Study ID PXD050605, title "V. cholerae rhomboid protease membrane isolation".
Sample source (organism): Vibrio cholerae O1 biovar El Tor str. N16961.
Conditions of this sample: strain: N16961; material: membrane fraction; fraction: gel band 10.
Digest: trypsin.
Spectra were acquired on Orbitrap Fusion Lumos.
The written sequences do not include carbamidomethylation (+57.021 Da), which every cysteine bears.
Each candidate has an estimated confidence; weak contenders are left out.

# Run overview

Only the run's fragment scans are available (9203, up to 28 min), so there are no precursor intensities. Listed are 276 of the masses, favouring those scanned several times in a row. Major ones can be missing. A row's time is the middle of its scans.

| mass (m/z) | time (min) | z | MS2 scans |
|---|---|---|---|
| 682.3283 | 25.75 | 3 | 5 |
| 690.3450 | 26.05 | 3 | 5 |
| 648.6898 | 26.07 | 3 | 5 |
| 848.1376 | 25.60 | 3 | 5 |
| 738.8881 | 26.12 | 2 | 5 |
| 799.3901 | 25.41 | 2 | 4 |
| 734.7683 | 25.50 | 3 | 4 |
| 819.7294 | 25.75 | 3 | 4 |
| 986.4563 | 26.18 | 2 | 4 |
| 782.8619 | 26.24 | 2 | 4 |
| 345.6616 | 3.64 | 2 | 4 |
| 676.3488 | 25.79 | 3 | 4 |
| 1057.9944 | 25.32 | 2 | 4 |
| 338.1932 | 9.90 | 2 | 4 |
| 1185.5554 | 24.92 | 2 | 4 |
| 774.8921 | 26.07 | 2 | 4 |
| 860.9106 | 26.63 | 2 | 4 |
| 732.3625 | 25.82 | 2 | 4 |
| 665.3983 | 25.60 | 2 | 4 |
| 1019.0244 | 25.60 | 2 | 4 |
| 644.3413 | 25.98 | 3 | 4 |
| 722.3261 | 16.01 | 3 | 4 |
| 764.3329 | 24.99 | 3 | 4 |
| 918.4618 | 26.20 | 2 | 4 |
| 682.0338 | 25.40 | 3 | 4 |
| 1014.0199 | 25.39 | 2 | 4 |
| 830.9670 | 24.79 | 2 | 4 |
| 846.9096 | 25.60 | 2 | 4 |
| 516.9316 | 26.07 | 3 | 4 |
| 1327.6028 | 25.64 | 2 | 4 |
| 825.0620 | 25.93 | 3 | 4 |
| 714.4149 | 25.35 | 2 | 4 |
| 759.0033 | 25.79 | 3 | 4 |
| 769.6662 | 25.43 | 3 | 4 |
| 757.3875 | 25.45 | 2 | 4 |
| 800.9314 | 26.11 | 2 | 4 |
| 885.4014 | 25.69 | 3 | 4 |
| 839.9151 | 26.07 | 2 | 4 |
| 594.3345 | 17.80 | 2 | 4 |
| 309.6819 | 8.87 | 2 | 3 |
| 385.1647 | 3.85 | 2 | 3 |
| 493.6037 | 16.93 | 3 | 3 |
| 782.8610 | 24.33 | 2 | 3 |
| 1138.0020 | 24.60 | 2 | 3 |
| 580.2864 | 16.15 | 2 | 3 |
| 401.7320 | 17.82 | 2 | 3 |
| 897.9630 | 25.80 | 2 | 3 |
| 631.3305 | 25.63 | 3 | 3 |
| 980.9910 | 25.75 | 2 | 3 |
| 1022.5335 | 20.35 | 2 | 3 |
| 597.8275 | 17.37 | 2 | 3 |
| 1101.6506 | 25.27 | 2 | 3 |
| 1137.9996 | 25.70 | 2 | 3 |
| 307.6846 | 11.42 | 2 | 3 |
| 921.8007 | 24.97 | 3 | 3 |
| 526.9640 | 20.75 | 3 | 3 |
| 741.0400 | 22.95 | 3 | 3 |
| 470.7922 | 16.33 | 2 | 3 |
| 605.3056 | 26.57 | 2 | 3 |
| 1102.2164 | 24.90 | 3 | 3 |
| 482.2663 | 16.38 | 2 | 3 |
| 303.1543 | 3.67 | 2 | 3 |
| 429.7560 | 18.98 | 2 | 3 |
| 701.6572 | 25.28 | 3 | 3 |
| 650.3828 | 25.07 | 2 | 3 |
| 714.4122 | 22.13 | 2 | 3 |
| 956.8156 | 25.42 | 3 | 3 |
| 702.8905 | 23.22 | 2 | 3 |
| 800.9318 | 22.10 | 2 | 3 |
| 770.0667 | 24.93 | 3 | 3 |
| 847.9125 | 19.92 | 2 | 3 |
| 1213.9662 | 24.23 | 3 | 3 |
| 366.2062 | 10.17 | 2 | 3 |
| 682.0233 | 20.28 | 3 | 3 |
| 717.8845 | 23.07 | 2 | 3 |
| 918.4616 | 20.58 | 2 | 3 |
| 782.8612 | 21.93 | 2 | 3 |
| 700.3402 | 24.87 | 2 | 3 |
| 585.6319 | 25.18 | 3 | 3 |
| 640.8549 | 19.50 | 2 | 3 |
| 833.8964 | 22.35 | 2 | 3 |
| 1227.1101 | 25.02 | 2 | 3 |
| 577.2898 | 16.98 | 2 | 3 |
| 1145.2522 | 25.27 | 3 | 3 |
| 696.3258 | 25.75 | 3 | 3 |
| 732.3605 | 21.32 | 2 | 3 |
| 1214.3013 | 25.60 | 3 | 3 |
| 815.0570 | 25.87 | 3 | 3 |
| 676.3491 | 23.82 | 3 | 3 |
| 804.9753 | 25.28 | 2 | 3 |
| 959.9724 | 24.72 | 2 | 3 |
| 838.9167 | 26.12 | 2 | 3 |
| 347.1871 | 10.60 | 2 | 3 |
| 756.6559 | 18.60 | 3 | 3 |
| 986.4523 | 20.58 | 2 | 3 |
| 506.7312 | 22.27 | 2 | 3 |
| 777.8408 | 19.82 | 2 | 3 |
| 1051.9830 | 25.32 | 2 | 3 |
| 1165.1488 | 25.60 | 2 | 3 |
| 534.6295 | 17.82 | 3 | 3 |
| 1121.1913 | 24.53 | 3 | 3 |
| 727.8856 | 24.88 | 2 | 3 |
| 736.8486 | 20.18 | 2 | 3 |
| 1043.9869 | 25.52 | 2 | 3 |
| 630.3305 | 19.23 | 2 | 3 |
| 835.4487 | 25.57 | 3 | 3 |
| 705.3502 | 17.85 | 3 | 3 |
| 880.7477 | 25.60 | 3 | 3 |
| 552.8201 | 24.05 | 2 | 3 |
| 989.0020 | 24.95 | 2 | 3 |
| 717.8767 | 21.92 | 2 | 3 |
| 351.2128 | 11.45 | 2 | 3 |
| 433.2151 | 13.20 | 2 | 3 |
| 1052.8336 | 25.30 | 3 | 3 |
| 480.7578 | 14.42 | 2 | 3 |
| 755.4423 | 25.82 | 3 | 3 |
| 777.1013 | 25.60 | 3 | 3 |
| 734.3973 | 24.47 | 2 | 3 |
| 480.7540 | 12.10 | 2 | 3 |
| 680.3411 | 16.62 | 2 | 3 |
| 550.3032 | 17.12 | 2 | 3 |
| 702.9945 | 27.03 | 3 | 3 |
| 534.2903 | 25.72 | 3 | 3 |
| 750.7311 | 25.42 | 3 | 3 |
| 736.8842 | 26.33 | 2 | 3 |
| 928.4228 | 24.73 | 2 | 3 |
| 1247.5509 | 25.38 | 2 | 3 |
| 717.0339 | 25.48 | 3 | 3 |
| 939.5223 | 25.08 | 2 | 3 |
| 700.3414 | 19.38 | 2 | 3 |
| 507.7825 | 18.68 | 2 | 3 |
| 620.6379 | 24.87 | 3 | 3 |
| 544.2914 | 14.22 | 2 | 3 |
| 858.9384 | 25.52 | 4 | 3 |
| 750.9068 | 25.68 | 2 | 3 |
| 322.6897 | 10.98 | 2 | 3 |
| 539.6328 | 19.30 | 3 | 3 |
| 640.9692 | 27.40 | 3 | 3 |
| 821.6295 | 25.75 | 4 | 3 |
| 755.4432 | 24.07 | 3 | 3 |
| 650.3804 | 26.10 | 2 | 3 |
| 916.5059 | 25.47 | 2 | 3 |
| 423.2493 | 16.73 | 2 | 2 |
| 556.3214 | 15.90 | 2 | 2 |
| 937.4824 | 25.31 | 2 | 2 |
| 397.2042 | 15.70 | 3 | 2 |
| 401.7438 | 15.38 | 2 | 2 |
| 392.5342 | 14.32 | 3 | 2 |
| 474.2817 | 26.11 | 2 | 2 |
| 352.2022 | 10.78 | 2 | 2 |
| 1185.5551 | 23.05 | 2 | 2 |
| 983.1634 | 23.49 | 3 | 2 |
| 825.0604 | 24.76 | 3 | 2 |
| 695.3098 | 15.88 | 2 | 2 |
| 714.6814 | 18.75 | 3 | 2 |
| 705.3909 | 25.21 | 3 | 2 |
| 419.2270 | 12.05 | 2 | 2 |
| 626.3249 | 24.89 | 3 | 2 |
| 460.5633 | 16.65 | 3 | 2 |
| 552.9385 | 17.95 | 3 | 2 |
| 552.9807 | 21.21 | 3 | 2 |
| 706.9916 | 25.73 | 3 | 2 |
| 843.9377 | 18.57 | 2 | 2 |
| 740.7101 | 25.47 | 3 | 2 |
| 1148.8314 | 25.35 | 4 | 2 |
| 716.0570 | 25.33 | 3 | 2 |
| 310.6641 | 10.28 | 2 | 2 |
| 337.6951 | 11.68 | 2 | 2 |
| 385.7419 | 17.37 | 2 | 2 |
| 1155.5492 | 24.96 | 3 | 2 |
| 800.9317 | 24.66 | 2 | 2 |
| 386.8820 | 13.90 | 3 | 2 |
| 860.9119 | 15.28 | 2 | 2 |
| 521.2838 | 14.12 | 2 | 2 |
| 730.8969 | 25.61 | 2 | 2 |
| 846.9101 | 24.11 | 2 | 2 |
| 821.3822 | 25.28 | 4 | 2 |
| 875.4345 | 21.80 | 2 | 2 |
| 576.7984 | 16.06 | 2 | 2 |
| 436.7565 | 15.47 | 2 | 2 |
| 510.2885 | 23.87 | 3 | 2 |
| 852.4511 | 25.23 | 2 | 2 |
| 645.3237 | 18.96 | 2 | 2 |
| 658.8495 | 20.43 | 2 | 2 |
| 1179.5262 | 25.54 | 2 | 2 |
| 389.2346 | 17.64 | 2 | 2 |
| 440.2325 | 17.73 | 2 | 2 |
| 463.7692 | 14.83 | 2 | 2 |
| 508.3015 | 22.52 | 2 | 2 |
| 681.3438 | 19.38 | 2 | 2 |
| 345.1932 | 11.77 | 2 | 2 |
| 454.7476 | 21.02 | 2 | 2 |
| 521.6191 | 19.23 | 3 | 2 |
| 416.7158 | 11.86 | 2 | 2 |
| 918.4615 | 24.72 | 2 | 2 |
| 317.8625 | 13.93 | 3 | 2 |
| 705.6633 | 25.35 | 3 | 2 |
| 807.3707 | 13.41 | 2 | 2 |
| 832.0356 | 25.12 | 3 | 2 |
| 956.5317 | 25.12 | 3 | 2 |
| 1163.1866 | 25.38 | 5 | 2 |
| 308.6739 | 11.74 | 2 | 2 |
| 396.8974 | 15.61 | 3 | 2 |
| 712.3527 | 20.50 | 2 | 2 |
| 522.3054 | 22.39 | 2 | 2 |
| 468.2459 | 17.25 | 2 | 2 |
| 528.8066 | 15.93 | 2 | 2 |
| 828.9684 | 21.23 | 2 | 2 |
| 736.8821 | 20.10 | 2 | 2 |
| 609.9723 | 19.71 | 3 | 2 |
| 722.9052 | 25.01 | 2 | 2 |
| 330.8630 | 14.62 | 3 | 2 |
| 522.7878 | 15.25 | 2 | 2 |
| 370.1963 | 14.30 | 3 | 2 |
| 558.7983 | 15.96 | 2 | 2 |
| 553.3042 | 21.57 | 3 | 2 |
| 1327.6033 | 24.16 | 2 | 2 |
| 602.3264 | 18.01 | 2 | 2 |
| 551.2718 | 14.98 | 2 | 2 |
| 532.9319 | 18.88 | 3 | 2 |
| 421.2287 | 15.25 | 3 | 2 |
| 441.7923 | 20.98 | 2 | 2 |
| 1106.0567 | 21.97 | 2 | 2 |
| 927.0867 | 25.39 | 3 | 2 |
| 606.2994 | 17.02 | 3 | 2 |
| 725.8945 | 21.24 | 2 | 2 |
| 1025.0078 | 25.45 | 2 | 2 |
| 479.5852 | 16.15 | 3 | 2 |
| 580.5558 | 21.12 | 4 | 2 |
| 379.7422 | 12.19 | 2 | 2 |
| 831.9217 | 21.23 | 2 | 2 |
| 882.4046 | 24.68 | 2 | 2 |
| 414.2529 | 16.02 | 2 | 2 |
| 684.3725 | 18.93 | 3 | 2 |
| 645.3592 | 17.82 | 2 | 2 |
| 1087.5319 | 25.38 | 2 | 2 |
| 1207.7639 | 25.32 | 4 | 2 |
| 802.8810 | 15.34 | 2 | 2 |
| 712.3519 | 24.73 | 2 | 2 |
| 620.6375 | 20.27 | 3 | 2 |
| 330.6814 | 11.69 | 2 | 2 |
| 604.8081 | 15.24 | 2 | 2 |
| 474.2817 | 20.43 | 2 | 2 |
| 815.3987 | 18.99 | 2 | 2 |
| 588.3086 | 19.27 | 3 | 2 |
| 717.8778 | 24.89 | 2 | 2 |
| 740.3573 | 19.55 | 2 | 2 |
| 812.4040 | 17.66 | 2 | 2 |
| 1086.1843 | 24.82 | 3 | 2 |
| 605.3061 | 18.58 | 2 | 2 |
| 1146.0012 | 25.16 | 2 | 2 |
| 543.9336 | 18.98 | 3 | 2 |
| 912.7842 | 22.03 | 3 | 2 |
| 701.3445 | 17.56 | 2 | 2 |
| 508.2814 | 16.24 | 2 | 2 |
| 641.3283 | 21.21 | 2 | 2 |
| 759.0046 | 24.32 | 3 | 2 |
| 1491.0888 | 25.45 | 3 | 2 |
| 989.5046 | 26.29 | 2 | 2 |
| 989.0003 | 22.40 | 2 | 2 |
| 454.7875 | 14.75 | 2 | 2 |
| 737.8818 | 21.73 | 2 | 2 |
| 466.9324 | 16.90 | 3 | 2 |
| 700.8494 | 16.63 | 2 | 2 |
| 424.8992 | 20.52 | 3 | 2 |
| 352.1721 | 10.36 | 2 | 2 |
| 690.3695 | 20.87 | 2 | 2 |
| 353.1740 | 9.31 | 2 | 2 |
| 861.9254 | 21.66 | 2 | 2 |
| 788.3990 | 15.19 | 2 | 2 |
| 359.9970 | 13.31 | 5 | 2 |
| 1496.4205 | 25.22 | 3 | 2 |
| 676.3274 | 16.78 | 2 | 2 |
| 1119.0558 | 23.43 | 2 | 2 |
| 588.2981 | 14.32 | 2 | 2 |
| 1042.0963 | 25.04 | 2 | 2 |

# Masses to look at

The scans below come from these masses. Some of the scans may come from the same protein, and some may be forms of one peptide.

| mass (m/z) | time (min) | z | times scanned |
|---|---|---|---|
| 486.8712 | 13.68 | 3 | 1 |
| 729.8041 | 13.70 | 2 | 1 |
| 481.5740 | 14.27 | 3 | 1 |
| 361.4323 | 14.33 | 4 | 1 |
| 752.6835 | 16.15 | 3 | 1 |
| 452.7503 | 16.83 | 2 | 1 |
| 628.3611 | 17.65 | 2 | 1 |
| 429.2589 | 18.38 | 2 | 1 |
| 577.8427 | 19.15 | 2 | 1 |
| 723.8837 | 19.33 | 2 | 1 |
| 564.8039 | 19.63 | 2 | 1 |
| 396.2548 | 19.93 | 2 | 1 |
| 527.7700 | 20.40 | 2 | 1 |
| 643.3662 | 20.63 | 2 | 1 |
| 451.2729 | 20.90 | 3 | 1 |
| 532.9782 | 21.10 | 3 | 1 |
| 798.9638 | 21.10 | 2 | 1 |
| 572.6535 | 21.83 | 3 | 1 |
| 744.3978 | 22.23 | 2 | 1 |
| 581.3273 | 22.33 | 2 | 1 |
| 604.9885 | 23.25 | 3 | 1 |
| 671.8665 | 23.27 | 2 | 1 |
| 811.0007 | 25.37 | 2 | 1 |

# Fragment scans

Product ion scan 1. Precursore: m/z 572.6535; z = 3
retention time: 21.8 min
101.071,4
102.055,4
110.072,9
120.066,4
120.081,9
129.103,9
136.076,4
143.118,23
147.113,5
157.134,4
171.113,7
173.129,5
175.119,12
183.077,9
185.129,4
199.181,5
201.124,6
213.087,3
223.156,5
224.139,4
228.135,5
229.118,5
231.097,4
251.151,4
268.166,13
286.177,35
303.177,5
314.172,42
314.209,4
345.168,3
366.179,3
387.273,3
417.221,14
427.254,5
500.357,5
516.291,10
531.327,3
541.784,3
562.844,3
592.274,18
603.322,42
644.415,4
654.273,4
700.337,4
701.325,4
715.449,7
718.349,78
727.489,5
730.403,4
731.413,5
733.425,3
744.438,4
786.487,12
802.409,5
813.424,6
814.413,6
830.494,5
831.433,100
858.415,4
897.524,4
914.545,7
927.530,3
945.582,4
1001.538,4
Ions assigned: 101.07: imm. Q | 102.06: imm. E | 110.07: imm. H | 175.12: y1 | 223.16: a2 | 251.15: b2 | 345.17: b6^2 | 366.18: b3 | 531.33: y4 | 562.84: y10^2 | 592.27: b5 | 644.42: y5 | 715.45: y6 | 786.49: y7 | 802.41: b7 | 897.52: y8-NH3 | 914.55: y8
Best candidate: HIDPEPLQAALDKLR (99%)

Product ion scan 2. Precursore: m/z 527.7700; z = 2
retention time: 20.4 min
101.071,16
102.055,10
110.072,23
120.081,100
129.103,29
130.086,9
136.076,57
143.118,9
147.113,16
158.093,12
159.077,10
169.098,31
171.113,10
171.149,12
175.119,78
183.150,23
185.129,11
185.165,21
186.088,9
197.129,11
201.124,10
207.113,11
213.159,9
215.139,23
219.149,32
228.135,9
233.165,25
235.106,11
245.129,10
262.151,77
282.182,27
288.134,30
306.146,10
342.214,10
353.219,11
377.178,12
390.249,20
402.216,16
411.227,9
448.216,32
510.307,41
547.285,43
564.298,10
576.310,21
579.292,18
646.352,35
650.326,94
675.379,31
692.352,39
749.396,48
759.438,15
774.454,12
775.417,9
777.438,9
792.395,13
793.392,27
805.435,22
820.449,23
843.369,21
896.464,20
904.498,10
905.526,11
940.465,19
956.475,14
Ions assigned: 101.07: imm. Q | 102.06: imm. E | 120.08: imm. F | 158.09: y1-NH3 | 159.08: b2 | 175.12: y1 | 288.13: b3-H2O | 306.15: b3 | 579.29: y4 | 650.33: y5 | 749.40: y6 | 896.46: y7
Best candidate: ASFVAQFER (90%)
Looks chimeric with: KRPFYQIVVADSR, 3+, precursor 526.96. Ions: 262.15: y2 | 377.18: y3 | 448.22: y4 | 547.29: y5 | 646.35: y6 | 759.44: y7 | 820.45: b6

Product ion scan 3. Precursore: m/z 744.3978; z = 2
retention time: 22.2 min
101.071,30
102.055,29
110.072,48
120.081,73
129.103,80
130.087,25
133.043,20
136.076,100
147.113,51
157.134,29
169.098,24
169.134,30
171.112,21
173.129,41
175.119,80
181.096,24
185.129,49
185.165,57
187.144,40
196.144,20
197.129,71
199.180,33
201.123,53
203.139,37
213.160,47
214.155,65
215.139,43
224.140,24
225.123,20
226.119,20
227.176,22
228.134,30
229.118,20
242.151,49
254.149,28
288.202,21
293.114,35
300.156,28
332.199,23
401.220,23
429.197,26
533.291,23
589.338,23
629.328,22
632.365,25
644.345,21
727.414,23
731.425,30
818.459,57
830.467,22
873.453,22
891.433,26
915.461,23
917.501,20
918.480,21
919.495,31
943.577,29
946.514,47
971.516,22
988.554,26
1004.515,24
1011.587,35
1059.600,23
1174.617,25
Ions assigned: 101.07: imm. Q | 102.06: imm. E | 157.13: a2 | 175.12: y1 | 185.13: b2 | 401.22: y7-NH3^2 | 429.20: b4 | 533.29: y4 | 632.37: y5 | 731.43: y6 | 818.46: y7 | 946.51: y8 | 1059.60: y9 | 1174.62: y10
Best candidate: LAEDLQSVVMQVR (99%)

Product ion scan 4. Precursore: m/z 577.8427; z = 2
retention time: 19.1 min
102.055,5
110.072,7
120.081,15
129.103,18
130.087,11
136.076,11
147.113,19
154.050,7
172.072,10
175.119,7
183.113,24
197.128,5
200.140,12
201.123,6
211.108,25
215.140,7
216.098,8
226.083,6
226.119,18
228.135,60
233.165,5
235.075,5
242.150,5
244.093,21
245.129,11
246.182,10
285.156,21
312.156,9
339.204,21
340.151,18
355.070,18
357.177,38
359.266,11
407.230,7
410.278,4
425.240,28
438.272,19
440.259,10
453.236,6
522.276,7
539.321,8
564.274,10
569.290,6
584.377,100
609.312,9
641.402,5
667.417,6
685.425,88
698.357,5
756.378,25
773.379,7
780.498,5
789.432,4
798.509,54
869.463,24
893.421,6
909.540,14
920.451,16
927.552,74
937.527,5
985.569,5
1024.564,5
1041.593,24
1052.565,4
Ions assigned: 102.06: imm. E | 129.10: y1-H2O | 130.09: y1-NH3 | 147.11: y1 | 197.13: int. LT-H2O | 200.14: a2 | 211.11: b2-NH3 | 215.14: int. LT | 216.10: int. NE-CO | 226.08: int. NE-H2O | 226.12: int. PQ | 228.14: b2 | 242.15: int. QL | 244.09: int. NE | 246.18: y2 | 339.20: int. PQL | 340.15: b3-NH3 | 357.18: b3 | 359.27: y3 | 438.27: int. PQLV | 453.24: b4-NH3 | 584.38: y5 | 667.42: y6-H2O | 685.43: y6 | 780.50: y7-H2O | 798.51: y7 | 909.54: y8-H2O | 927.55: y8 | 1024.56: y9-NH3 | 1041.59: y9
Best candidate: LNELTPQLVK (99%)

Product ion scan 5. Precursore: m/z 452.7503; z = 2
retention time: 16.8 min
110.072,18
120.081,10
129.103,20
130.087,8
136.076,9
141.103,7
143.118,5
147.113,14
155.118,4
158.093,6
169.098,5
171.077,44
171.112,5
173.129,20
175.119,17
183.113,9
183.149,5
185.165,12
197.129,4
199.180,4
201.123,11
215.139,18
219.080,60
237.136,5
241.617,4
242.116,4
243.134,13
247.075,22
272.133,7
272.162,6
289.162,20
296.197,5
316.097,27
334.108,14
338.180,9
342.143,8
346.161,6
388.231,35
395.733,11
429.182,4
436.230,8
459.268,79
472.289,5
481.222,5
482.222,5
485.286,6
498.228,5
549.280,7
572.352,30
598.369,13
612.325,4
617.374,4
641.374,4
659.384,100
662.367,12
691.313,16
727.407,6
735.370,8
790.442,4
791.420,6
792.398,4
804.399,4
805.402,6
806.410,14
Ions assigned: 158.09: y1-NH3 | 175.12: y1 | 215.14: a2 | 243.13: b2 | 485.29: y5-CH4SO | 549.28: y5 | 598.37: y6-CH4SO | 662.37: y6 | 727.41: y7-CH4SO
Best candidate: LELAM[+15.9949]VGR (85%)

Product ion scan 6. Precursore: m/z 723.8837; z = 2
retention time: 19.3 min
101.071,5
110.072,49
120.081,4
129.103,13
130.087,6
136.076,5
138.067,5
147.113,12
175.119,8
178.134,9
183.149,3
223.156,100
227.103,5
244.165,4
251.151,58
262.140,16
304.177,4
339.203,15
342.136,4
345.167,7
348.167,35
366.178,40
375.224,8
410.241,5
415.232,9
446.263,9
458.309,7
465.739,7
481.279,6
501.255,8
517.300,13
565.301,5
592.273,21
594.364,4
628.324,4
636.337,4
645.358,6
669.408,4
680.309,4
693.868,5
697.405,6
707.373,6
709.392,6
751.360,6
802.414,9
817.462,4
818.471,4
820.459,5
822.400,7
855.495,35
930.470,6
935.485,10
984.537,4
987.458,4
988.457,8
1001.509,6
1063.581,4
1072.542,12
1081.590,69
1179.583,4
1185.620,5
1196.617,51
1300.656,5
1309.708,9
Relative to scan 1, the neutral mass is about 269.19 Da lighter. Recurring here: that scan's b2, b3, b5, b6^2 and b7. Shifted by that mass: scan 1's y4 to 262.14 (y2 here), y5 to 375.22 (y3 here), y6 to 446.26 (y4 here), y7 to 517.30 (y5 here), y8 to 645.36 (y6 here).
Ions assigned: 101.07: imm. Q | 110.07: imm. H | 129.10: y1-H2O | 130.09: y1-NH3 | 147.11: y1 | 223.16: a2 | 227.10: int. PE | 251.15: b2 | 262.14: y2 | 339.20: int. PLQ | 345.17: b6^2 | 348.17: b3-H2O | 366.18: b3 | 375.22: y3 | 410.24: int. PLQA | 446.26: y4 | 465.74: b8^2 | 481.28: int. PLQAA | 501.26: b9^2 | 517.30: y5 | 565.30: int. PEPLQ | 592.27: b5 | 594.36: int. PLQAAL | 636.34: int. PEPLQA | 645.36: y6 | 802.41: b7 | 855.50: y8 | 930.47: b8 | 984.54: y9 | 1001.51: b9 | 1063.58: y10-H2O | 1072.54: b10 | 1081.59: y10 | 1179.58: y11-NH3 | 1185.62: b11 | 1196.62: y11 | 1300.66: b12 | 1309.71: y12
Best candidate: HIDPEPLQAALDK (99%)

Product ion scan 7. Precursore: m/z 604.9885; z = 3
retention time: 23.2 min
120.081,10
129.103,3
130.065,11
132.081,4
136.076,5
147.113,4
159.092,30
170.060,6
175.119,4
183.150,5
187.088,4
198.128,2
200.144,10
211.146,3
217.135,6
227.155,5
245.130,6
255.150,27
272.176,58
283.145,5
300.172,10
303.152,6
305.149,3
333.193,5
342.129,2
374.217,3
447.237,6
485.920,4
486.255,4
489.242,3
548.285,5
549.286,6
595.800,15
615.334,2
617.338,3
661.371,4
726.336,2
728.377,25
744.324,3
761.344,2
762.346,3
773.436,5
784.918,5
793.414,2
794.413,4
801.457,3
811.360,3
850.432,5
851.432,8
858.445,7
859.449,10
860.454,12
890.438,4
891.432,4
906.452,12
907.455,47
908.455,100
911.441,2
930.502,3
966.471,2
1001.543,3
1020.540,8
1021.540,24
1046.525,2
Ions assigned: 120.08: imm. F | 175.12: y1 | 217.14: a2 | 245.13: b2 | 300.17: y5-H2O^2 | 374.22: y3 | 485.92: y13^3 | 486.26: y13^3+i | 489.24: y4 | 615.33: y11^2 | 617.34: y5 | 728.38: y13^2 | 784.92: y14^2 | 794.41: b7-H2O | 801.46: y7 | 930.50: y8 | 1001.54: y9
Best candidate: FPLPEDLAEAIKDAQR (90%)

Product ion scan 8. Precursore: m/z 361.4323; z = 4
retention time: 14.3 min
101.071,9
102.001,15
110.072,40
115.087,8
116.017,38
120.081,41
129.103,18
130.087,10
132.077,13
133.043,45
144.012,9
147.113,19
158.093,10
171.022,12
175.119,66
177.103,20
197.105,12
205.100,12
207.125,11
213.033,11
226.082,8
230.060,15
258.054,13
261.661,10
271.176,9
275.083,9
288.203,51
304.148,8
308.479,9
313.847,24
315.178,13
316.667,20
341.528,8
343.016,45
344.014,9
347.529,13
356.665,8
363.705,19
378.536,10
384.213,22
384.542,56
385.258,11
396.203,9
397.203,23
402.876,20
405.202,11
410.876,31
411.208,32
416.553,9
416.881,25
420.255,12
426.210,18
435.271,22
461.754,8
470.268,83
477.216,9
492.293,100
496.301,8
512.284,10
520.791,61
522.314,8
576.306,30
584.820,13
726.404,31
Ions assigned: 101.07: imm. Q | 110.07: imm. H | 120.08: imm. F | 133.04: a1 | 158.09: y1-NH3 | 175.12: y1 | 258.05: b2-NH3 | 271.18: y2-NH3 | 275.08: b2 | 288.20: y2 | 313.85: y8^3 | 315.18: y5^2 | 347.53: y9^3 | 363.71: y6^2 | 435.27: y3 | 461.75: y8-NH3^2 | 470.27: y8^2 | 492.29: y4 | 520.79: y9^2 | 576.31: y10-NH3^2 | 584.82: y10^2 | 726.40: y6
Best candidate: CNQTGRPHGFLR (99%)

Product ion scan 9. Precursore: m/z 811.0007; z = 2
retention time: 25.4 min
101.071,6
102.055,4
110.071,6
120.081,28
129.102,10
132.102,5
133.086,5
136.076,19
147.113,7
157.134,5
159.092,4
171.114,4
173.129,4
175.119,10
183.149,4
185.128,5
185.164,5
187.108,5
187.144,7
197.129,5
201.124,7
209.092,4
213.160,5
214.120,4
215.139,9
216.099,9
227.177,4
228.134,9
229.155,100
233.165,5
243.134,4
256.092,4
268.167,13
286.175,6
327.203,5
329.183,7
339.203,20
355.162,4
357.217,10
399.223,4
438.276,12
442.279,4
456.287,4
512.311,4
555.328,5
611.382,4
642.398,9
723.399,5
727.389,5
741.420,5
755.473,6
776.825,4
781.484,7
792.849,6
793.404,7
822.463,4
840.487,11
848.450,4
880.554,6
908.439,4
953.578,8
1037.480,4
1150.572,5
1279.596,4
Ions assigned: 101.07: imm. Q | 132.10: y1 | 187.11: b2 | 229.16: y2 | 268.17: b3-H2O | 286.18: b3 | 327.20: int. VVQ | 339.20: y3-H2O | 357.22: y3 | 399.22: int. DGII | 438.28: b5-H2O | 456.29: b5 | 727.39: b8 | 822.46: b9-H2O | 840.49: b9 | 953.58: b10
Best candidate: VSVVAVDGIILVVQPI (99%)

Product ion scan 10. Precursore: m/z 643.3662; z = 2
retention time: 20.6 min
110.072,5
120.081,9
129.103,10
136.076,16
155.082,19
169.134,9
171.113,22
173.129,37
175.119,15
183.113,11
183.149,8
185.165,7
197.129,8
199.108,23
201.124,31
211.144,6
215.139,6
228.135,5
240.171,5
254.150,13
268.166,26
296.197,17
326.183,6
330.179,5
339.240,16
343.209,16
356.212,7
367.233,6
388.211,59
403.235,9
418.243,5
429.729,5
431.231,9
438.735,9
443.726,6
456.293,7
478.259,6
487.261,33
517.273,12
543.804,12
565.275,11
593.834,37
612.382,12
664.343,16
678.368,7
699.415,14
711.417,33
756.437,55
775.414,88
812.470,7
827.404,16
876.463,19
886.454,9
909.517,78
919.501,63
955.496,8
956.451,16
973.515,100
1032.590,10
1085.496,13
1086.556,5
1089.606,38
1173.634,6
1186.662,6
Ions assigned: 136.08: imm. Y | 169.13: a2 | 175.12: y1 | 197.13: b2 | 254.15: b3 | 268.17: int. PGL | 326.18: y3-NH3 | 339.24: a4 | 343.21: y3 | 367.23: b4 | 431.23: int. PGLY | 456.29: y4 | 593.83: y12^2 | 612.38: y6 | 699.42: y7 | 756.44: y8 | 919.50: y9 | 1032.59: y10 | 1089.61: y11 | 1186.66: y12
Best candidate: VPGLYGSGVIPAR (99%)

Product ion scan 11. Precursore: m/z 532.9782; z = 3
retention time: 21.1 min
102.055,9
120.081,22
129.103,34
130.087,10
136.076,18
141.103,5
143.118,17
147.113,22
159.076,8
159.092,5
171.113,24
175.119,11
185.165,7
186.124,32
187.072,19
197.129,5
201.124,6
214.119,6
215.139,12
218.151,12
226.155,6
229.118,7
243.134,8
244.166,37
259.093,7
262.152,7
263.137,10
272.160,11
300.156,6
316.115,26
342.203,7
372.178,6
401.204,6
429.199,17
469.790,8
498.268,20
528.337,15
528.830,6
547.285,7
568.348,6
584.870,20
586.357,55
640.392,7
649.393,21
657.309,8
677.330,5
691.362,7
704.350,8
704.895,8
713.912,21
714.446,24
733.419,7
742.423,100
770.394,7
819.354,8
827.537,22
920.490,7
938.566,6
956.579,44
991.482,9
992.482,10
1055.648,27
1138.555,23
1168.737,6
Ions assigned: 102.06: imm. E | 129.10: y1-H2O | 130.09: y1-NH3 | 143.12: a2 | 147.11: y1 | 159.08: int. SA | 171.11: b2 | 187.07: int. GE | 201.12: y2-NH3 | 215.14: int. EL-CO | 218.15: y2 | 226.16: int. KP | 229.12: int. VE | 243.13: int. EL | 259.09: int. EE | 272.16: a3 | 300.16: b3 | 316.12: int. GEE | 342.20: int. ELV | 372.18: int. EEL | 401.20: a4 | 429.20: b4 | 469.79: y9-H2O^2 | 568.35: y6-H2O | 584.87: y11^2 | 586.36: y6 | 640.39: y12-H2O^2 | 649.39: y12^2 | 713.91: y13^2 | 714.45: y7 | 733.42: y14-H2O^2 | 742.42: y14^2 | 770.39: b7 | 827.54: y8 | 938.57: y9-H2O | 956.58: y9 | 1055.65: y10 | 1168.74: y11
Best candidate: LGEELVELKPSALAK (99%)

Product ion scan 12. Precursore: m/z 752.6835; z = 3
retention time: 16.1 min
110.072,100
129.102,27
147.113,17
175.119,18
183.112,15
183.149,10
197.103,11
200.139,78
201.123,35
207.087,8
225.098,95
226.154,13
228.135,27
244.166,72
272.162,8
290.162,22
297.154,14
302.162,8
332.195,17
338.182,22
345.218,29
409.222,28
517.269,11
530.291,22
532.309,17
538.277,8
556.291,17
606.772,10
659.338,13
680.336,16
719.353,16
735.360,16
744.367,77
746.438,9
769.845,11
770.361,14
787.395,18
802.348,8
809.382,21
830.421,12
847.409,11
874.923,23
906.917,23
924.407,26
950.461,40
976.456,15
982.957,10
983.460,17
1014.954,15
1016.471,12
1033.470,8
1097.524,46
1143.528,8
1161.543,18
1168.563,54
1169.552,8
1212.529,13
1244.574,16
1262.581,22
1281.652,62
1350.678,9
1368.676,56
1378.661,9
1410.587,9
Ions assigned: 175.12: y1 | 200.14: a2 | 228.14: b2 | 297.15: b3-H2O | 517.27: y5 | 606.77: y10^2 | 680.34: y6 | 809.38: y7 | 874.92: y15-CH4SO^2 | 906.92: y15^2 | 924.41: y8 | 982.96: y17-CH4SO^2 | 983.46: y17-CH4SO^2+i | 1014.95: y17^2 | 1212.53: y10 | 1410.59: y12-CH4SO
Best candidate: NLSEPIKM[+15.9949]DCKDEYGDVAR (99%)
Looks chimeric with: HSLAFYQEGQTPK, 2+, precursor 753.37. Ions: 147.11: y1 | 225.10: b2 | 244.17: y2 | 338.18: b3 | 409.22: b4 | 530.29: y5 | 556.29: b5 | 659.34: y6 | 719.35: b6 | 787.40: y7 | 847.41: b7 | 950.46: y8 | 976.46: b8 | 1033.47: b9 | 1097.52: y9 | 1168.56: y10 | 1262.58: b11 | 1281.65: y11 | 1368.68: y12

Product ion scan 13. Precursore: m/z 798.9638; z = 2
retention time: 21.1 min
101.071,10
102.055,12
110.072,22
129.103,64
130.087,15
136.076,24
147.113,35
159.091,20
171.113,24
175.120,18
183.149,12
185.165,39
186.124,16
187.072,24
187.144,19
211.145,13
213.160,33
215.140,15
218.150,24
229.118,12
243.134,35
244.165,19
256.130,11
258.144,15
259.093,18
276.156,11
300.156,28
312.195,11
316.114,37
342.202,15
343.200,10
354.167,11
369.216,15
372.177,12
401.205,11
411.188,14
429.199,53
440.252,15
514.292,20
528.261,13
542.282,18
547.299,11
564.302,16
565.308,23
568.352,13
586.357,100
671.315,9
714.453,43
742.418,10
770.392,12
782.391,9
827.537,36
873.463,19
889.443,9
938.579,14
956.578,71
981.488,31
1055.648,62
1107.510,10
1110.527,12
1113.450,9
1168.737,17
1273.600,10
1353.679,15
Same neutral mass as scan 11, at another charge and at about the same time. The peaks in common include scan 11's y2, y6, y7, y8, y9, y10, y11 and y14^2.
Ions assigned: 102.06: imm. E | 129.10: y1-H2O | 130.09: y1-NH3 | 147.11: y1 | 171.11: b2 | 185.17: int. LV-CO | 187.07: int. GE | 213.16: int. LV | 215.14: int. EL-CO | 218.15: y2 | 229.12: int. VE | 243.13: int. EL | 256.13: int. PSA | 259.09: int. EE | 300.16: b3 | 316.11: int. GEE | 342.20: int. ELV | 343.20: int. SALA | 354.17: int. EEL-H2O | 369.22: int. PSAL | 372.18: int. EEL | 401.21: a4 | 411.19: b4-H2O | 429.20: b4 | 440.25: int. PSALA | 514.29: a5 | 542.28: b5 | 568.35: y6-H2O | 586.36: y6 | 714.45: y7 | 742.42: y14^2 | 770.39: b7 | 827.54: y8 | 956.58: y9 | 1055.65: y10 | 1168.74: y11
Best candidate: LGEELVELKPSALAK (99%)

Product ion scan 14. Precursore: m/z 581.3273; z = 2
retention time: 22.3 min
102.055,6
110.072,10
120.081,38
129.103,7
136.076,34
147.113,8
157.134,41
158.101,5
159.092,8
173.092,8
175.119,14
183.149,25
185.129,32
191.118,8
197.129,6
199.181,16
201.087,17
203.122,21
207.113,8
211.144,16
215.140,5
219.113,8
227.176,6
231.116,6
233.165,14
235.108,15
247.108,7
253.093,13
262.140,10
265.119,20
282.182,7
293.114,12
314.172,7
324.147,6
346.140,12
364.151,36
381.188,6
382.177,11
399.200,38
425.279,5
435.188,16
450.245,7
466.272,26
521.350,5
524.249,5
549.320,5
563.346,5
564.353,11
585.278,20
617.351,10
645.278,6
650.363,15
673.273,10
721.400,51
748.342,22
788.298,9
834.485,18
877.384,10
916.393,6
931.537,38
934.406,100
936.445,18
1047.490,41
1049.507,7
Ions assigned: 120.08: imm. F | 175.12: y1 | 203.12: a2 | 231.12: b2 | 282.18: int. PLA | 450.25: y3 | 466.27: y8^2 | 549.32: y4 | 650.36: y5 | 721.40: y6 | 834.49: y7 | 931.54: y8
Best candidate: MVPLATVFQR (99%)
Looks chimeric with: IAEYAFIGEYWHDK, 3+, precursor 581.28. Ions: 147.11: y1 | 185.13: b2 | 262.14: y2 | 314.17: b3 | 399.20: y3 | 585.28: y4 | 748.34: y5 | 877.38: y6 | 934.41: y7 | 1047.49: y8

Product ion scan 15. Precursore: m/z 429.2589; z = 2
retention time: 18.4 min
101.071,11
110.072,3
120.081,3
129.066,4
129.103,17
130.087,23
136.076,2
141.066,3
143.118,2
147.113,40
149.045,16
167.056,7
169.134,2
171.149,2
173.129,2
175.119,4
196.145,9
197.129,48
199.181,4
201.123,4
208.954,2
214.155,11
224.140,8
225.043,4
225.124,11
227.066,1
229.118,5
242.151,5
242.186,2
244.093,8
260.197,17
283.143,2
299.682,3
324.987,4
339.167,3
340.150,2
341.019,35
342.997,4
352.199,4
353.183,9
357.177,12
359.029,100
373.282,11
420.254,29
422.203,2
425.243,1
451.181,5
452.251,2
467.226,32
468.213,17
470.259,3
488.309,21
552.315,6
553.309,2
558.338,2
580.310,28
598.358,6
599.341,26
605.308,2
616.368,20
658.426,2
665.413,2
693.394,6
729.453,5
Ions assigned: 101.07: a1 | 129.10: y1-H2O | 130.09: y1-NH3 | 147.11: y1 | 201.12: int. DL-CO | 214.16: a2 | 224.14: b2-H2O | 225.12: b2-NH3 | 229.12: int. DL | 242.15: b2 | 242.19: y2-H2O | 244.09: int. QD | 260.20: y2 | 299.68: y5-H2O^2 | 352.20: b3-H2O | 353.18: b3-NH3 | 357.18: int. LQD | 373.28: y3 | 420.25: p-H2O^2 | 467.23: b4-H2O | 468.21: b4-NH3 | 470.26: int. LQDL | 488.31: y4 | 580.31: b5-H2O | 598.36: y5-H2O | 599.34: y5-NH3 | 616.37: y5 | 693.39: b6-H2O | 729.45: y6
Best candidate: QLQDLIK (99%)

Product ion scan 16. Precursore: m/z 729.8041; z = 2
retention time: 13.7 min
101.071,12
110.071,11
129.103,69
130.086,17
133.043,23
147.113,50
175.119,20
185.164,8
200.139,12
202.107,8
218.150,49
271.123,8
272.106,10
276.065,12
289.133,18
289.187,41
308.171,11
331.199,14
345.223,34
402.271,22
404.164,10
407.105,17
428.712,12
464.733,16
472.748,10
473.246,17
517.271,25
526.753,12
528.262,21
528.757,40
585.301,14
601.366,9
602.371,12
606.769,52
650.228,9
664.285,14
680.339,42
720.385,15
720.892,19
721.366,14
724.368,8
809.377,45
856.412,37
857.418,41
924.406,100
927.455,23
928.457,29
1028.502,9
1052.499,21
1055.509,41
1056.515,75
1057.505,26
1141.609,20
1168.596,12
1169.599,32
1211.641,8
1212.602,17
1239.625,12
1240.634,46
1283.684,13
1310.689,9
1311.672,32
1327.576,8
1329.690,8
Relative to scan 12, this peptide measures about 797.44 Da lighter. Recurring here: scan 12's y1, y5, y6, y7, y8 and y10^2.
Ions assigned: 133.04: imm. C(cam) | 175.12: y1 | 345.22: y3 | 407.11: b3 | 517.27: y5 | 526.75: y9^2 | 606.77: y10^2 | 650.23: b5 | 664.29: y11^2 | 680.34: y6 | 809.38: y7 | 924.41: y8 | 1052.50: y9
Best candidate: MDCKDEYGDVAR (99%)
Looks chimeric with: VLREENDAQLAAK, 2+, precursor 728.89. Ions: 147.11: y1 | 218.15: y2 | 289.19: y3 | 402.27: y4 | 601.37: y6 | 856.41: b7 | 927.46: b8 | 1055.51: b9 | 1168.60: b10 | 1239.63: b11

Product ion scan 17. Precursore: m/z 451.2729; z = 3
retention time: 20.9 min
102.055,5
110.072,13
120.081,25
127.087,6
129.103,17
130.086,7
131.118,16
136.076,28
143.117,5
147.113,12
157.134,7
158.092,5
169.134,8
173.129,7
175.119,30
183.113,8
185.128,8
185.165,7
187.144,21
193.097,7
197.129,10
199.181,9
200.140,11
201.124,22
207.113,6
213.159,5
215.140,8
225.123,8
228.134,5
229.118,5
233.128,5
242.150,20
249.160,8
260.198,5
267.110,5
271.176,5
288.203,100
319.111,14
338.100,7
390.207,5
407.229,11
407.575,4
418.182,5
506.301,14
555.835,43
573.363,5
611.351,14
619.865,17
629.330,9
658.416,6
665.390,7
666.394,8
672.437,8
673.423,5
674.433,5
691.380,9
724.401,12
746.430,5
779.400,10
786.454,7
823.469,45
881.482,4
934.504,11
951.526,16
Ions assigned: 102.06: imm. E | 158.09: y1-NH3 | 175.12: y1 | 225.12: b2-NH3 | 242.15: b2 | 271.18: y2-NH3 | 288.20: y2 | 506.30: y8^2 | 555.84: y9^2 | 611.35: y10-NH3^2 | 619.87: y10^2 | 629.33: y5 | 881.48: y7-NH3
Best candidate: LQVLLRPEDLR (95%)

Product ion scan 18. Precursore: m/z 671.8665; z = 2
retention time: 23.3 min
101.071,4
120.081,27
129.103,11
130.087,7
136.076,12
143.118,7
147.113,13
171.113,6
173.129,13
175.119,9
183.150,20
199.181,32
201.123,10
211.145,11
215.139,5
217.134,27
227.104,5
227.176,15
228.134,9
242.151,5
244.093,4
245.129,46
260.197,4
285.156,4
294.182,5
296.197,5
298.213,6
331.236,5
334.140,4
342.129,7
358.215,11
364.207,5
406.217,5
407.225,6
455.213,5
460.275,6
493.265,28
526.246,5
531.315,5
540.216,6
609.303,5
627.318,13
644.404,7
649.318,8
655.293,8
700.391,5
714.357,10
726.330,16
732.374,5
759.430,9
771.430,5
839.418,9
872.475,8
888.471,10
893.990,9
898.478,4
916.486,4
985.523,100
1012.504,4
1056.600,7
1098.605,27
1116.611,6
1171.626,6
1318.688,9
Against scan 7, the neutral mass is about 470.23 Da lighter. Recurring here: that scan's b2. Moved by the same mass, divided by the ion's charge: scan 7's y5 to 147.11 (y1 here), y7 to 331.24 (y3 here), y8 to 460.28 (y4 here), y9 to 531.32 (y5 here), y13^2 to 493.27 (y9^2 here).
Ions assigned: 120.08: imm. F | 129.10: y1-H2O | 130.09: y1-NH3 | 147.11: y1 | 183.15: int. PL-CO | 211.15: int. PL | 217.13: a2 | 227.10: int. PE | 245.13: b2 | 260.20: y2 | 331.24: y3 | 342.13: int. PED | 358.22: b3 | 455.21: int. LPED | 460.28: y4 | 493.27: y9^2 | 531.32: y5 | 644.40: y6 | 655.29: int. PEDLAE | 759.43: y7 | 888.47: y8 | 985.52: y9 | 1012.50: b9 | 1098.61: y10
Best candidate: FPLPEDLAEAIK (99%)

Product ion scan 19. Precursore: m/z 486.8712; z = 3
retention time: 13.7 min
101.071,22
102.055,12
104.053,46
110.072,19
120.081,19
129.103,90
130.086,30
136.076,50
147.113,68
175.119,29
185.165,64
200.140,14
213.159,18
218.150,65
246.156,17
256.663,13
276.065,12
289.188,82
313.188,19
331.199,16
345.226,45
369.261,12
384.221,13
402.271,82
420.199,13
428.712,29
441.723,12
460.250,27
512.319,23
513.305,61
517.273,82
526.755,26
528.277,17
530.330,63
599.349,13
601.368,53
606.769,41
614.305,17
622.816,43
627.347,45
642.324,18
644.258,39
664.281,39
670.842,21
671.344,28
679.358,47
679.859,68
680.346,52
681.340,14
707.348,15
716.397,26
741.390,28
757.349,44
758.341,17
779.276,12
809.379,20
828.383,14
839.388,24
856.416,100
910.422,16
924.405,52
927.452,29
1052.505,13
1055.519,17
Same neutral mass as scan 16, in a different charge state and at about the same time. Shared peaks include scan 16's y3, y5, y7, y8, y9, y9^2, y10^2 and y11^2.
Ions assigned: 102.06: imm. E | 104.05: imm. M | 136.08: imm. Y | 175.12: y1 | 246.16: y2 | 345.23: y3 | 460.25: y4 | 517.27: y5 | 526.76: y9^2 | 606.77: y10^2 | 664.28: y11^2 | 779.28: b6 | 809.38: y7 | 924.41: y8 | 1052.51: y9
Best candidate: MDCKDEYGDVAR (99%)

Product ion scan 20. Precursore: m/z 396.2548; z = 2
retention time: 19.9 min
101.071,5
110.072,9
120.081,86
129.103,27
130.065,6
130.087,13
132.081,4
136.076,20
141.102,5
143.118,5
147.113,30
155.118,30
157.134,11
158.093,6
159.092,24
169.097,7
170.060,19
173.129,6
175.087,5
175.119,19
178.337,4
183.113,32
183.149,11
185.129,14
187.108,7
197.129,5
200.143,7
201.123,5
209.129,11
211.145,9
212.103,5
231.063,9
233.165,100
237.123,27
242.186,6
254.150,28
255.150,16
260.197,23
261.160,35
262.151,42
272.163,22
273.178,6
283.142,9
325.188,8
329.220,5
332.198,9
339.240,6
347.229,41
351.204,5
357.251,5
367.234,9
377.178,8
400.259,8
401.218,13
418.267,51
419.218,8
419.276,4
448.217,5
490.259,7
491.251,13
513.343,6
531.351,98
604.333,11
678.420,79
Ions assigned: 120.08: imm. F | 129.10: y1-H2O | 130.09: y1-NH3 | 147.11: y1 | 157.13: int. IA-CO | 185.13: int. IA | 201.12: y4-NH3^2 | 233.17: a2 | 242.19: y2-H2O | 254.15: int. IAS-H2O | 260.20: y2 | 261.16: b2 | 272.16: int. IAS | 329.22: y3-H2O | 332.20: int. FIA | 347.23: y3 | 400.26: y4-H2O | 418.27: y4 | 513.34: y5-H2O | 531.35: y5 | 678.42: y6
Best candidate: IFIASLK (98%)

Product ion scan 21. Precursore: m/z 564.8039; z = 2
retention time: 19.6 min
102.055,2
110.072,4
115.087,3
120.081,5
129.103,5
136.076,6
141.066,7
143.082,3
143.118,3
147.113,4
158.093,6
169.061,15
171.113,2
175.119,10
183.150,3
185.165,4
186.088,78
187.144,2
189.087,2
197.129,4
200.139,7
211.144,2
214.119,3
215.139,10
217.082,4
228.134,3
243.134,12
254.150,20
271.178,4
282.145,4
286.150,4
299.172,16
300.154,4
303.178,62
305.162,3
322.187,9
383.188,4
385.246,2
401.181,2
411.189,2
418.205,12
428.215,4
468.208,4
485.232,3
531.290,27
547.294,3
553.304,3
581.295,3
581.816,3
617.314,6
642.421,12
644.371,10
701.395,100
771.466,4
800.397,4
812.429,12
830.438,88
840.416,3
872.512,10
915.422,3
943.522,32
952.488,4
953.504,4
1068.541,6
Ions assigned: 102.06: imm. E | 143.12: int. GI-CO | 158.09: a2 | 169.06: b2-NH3 | 171.11: int. GI | 175.12: y1 | 186.09: b2 | 200.14: int. NI-CO | 215.14: int. IE-CO | 228.13: int. NI | 243.13: int. IE | 271.18: a3 | 282.15: b3-NH3 | 286.15: y2-NH3 | 299.17: b3 | 300.15: int. IEG | 303.18: y2 | 401.18: y3-NH3 | 411.19: b4-NH3 | 418.21: y3 | 428.22: b4 | 468.21: b5-NH3 | 485.23: b5 | 531.29: y4 | 581.30: b6-NH3 | 644.37: y5 | 701.40: y6 | 812.43: y7-H2O | 830.44: y7 | 943.52: y8
Best candidate: ANIEGIIDQR (99%)

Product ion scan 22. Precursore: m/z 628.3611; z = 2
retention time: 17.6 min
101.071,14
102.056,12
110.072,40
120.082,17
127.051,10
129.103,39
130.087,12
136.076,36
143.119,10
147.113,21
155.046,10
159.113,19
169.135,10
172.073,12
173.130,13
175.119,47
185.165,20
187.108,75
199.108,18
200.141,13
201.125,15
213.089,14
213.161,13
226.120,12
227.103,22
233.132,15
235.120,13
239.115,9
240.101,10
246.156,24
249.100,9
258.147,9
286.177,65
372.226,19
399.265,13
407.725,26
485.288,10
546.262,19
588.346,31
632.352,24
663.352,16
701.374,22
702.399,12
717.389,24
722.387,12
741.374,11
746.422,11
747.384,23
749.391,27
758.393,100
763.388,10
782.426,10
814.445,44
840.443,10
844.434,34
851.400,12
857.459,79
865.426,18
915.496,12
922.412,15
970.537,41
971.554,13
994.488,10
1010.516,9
Ions assigned: 101.07: imm. Q | 159.11: a2 | 175.12: y1 | 187.11: b2 | 286.18: b3 | 399.27: b4 | 701.37: y7 | 758.39: y8 | 840.44: y9-NH3 | 857.46: y9 | 970.54: y10
Best candidate: SVVIVGGNGQLGR (99%)

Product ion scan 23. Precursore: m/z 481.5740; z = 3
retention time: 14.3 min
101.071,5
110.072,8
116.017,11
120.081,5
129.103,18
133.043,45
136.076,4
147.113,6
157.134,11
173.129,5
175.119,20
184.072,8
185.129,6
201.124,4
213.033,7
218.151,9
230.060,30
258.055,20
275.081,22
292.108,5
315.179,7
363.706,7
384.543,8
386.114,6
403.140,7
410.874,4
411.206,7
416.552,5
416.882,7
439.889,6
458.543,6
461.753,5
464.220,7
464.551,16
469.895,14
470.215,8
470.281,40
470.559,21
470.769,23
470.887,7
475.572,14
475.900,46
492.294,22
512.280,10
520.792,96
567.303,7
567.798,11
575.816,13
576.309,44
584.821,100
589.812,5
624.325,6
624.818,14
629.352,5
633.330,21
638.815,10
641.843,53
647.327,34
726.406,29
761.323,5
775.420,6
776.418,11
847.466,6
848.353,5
Same neutral mass as scan 8, in a different charge state and at about the same time. The peaks in common include scan 8's b2, y1, y4, y5^2, y6, y6^2, y9^2 and y10^2.
Ions assigned: 101.07: imm. Q | 110.07: imm. H | 120.08: imm. F | 133.04: a1 | 175.12: y1 | 258.06: b2-NH3 | 275.08: b2 | 315.18: y5^2 | 363.71: y6^2 | 386.11: b3-NH3 | 403.14: b3 | 461.75: y8-NH3^2 | 475.57: p-H2O^3 | 475.90: p-NH3^3 | 492.29: y4 | 512.28: y9-NH3^2 | 520.79: y9^2 | 575.82: y10-H2O^2 | 576.31: y10-NH3^2 | 584.82: y10^2 | 629.35: y5 | 633.33: y11-NH3^2 | 641.84: y11^2 | 726.41: y6
Best candidate: CNQTGRPHGFLR (99%)

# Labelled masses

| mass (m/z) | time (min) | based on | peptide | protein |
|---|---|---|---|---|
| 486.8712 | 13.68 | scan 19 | MDCKDEYGDVAR | Methyl-accepting chemotaxis protein (Q9KPD3) |
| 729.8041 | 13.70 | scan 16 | MDCKDEYGDVAR | Methyl-accepting chemotaxis protein (Q9KPD3) |
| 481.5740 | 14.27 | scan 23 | CNQTGRPHGFLR | rpsN |
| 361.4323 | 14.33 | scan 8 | CNQTGRPHGFLR | rpsN |
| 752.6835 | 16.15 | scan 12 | NLSEPIKM[+15.9949]DCKDEYGDVAR | Methyl-accepting chemotaxis protein (Q9KPD3) |
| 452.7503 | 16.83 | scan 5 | LELAM[+15.9949]VGR | T-protein (Q9KU33) |
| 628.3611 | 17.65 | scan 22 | SVVIVGGNGQLGR | T-protein (Q9KU33) |
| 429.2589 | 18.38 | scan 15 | QLQDLIK | Methyl-accepting chemotaxis protein (Q9KPD3) |
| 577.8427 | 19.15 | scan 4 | LNELTPQLVK | DUF445 domain-containing protein (Q9KKV3) |
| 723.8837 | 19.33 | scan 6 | HIDPEPLQAALDK | darP |
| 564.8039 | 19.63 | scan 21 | ANIEGIIDQR | DUF445 domain-containing protein (Q9KKV3) |
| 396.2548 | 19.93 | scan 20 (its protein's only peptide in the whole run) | IFIASLK | Proton/glutamate symporter (Q9KN77) (rests on one peptide) |
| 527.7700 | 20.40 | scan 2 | ASFVAQFER | T-protein (Q9KU33) |
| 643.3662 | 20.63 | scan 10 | VPGLYGSGVIPAR | DUF445 domain-containing protein (Q9KKV3) |
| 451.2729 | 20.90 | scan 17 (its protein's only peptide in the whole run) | LQVLLRPEDLR | potA (rests on one peptide) |
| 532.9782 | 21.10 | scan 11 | LGEELVELKPSALAK | darP |
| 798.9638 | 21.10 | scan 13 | LGEELVELKPSALAK | darP |
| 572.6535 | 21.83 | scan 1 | HIDPEPLQAALDKLR | darP |
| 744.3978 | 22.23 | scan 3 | LAEDLQSVVMQVR | Chemotaxis protein CheA (Q9KS63) |
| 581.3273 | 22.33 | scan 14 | MVPLATVFQR | Chemotaxis protein CheA (Q9KS63) |
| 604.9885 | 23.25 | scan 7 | FPLPEDLAEAIKDAQR | darP |
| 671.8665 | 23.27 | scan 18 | FPLPEDLAEAIK | darP |
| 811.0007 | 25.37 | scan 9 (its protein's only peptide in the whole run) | VSVVAVDGIILVVQPI | NfeD-like C-terminal domain-containing protein (Q9KTC7) (rests on one peptide) |

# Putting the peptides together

- Scans 1, 6, 7, 11, 13 and 18: 5 peptides of Dual-action ribosomal maturation protein DarP (darP, Q9KP43). These scans cover residues 38-68 and 87-101 of its 193 residues.
- Scans 2, 5 and 22: 3 peptides of T-protein (VC_0696, Q9KU33). These scans cover residues 100-112, 287-294 and 337-345 of its 375 residues.
- Scans 3 and 14: 2 peptides of Chemotaxis protein CheA (VC_1397, Q9KS63). These scans cover residues 426-448 of its 761 residues.
- Scans 4, 10 and 21: 3 peptides of DUF445 domain-containing protein (VC_A0997, Q9KKV3). These scans cover residues 58-70 and 189-208 of its 241 residues.
- Scans 12, 15, 16 and 19: 3 peptides of Methyl-accepting chemotaxis protein (VC_2439, Q9KPD3). These scans cover residues 124-142 and 150-156 of its 433 residues.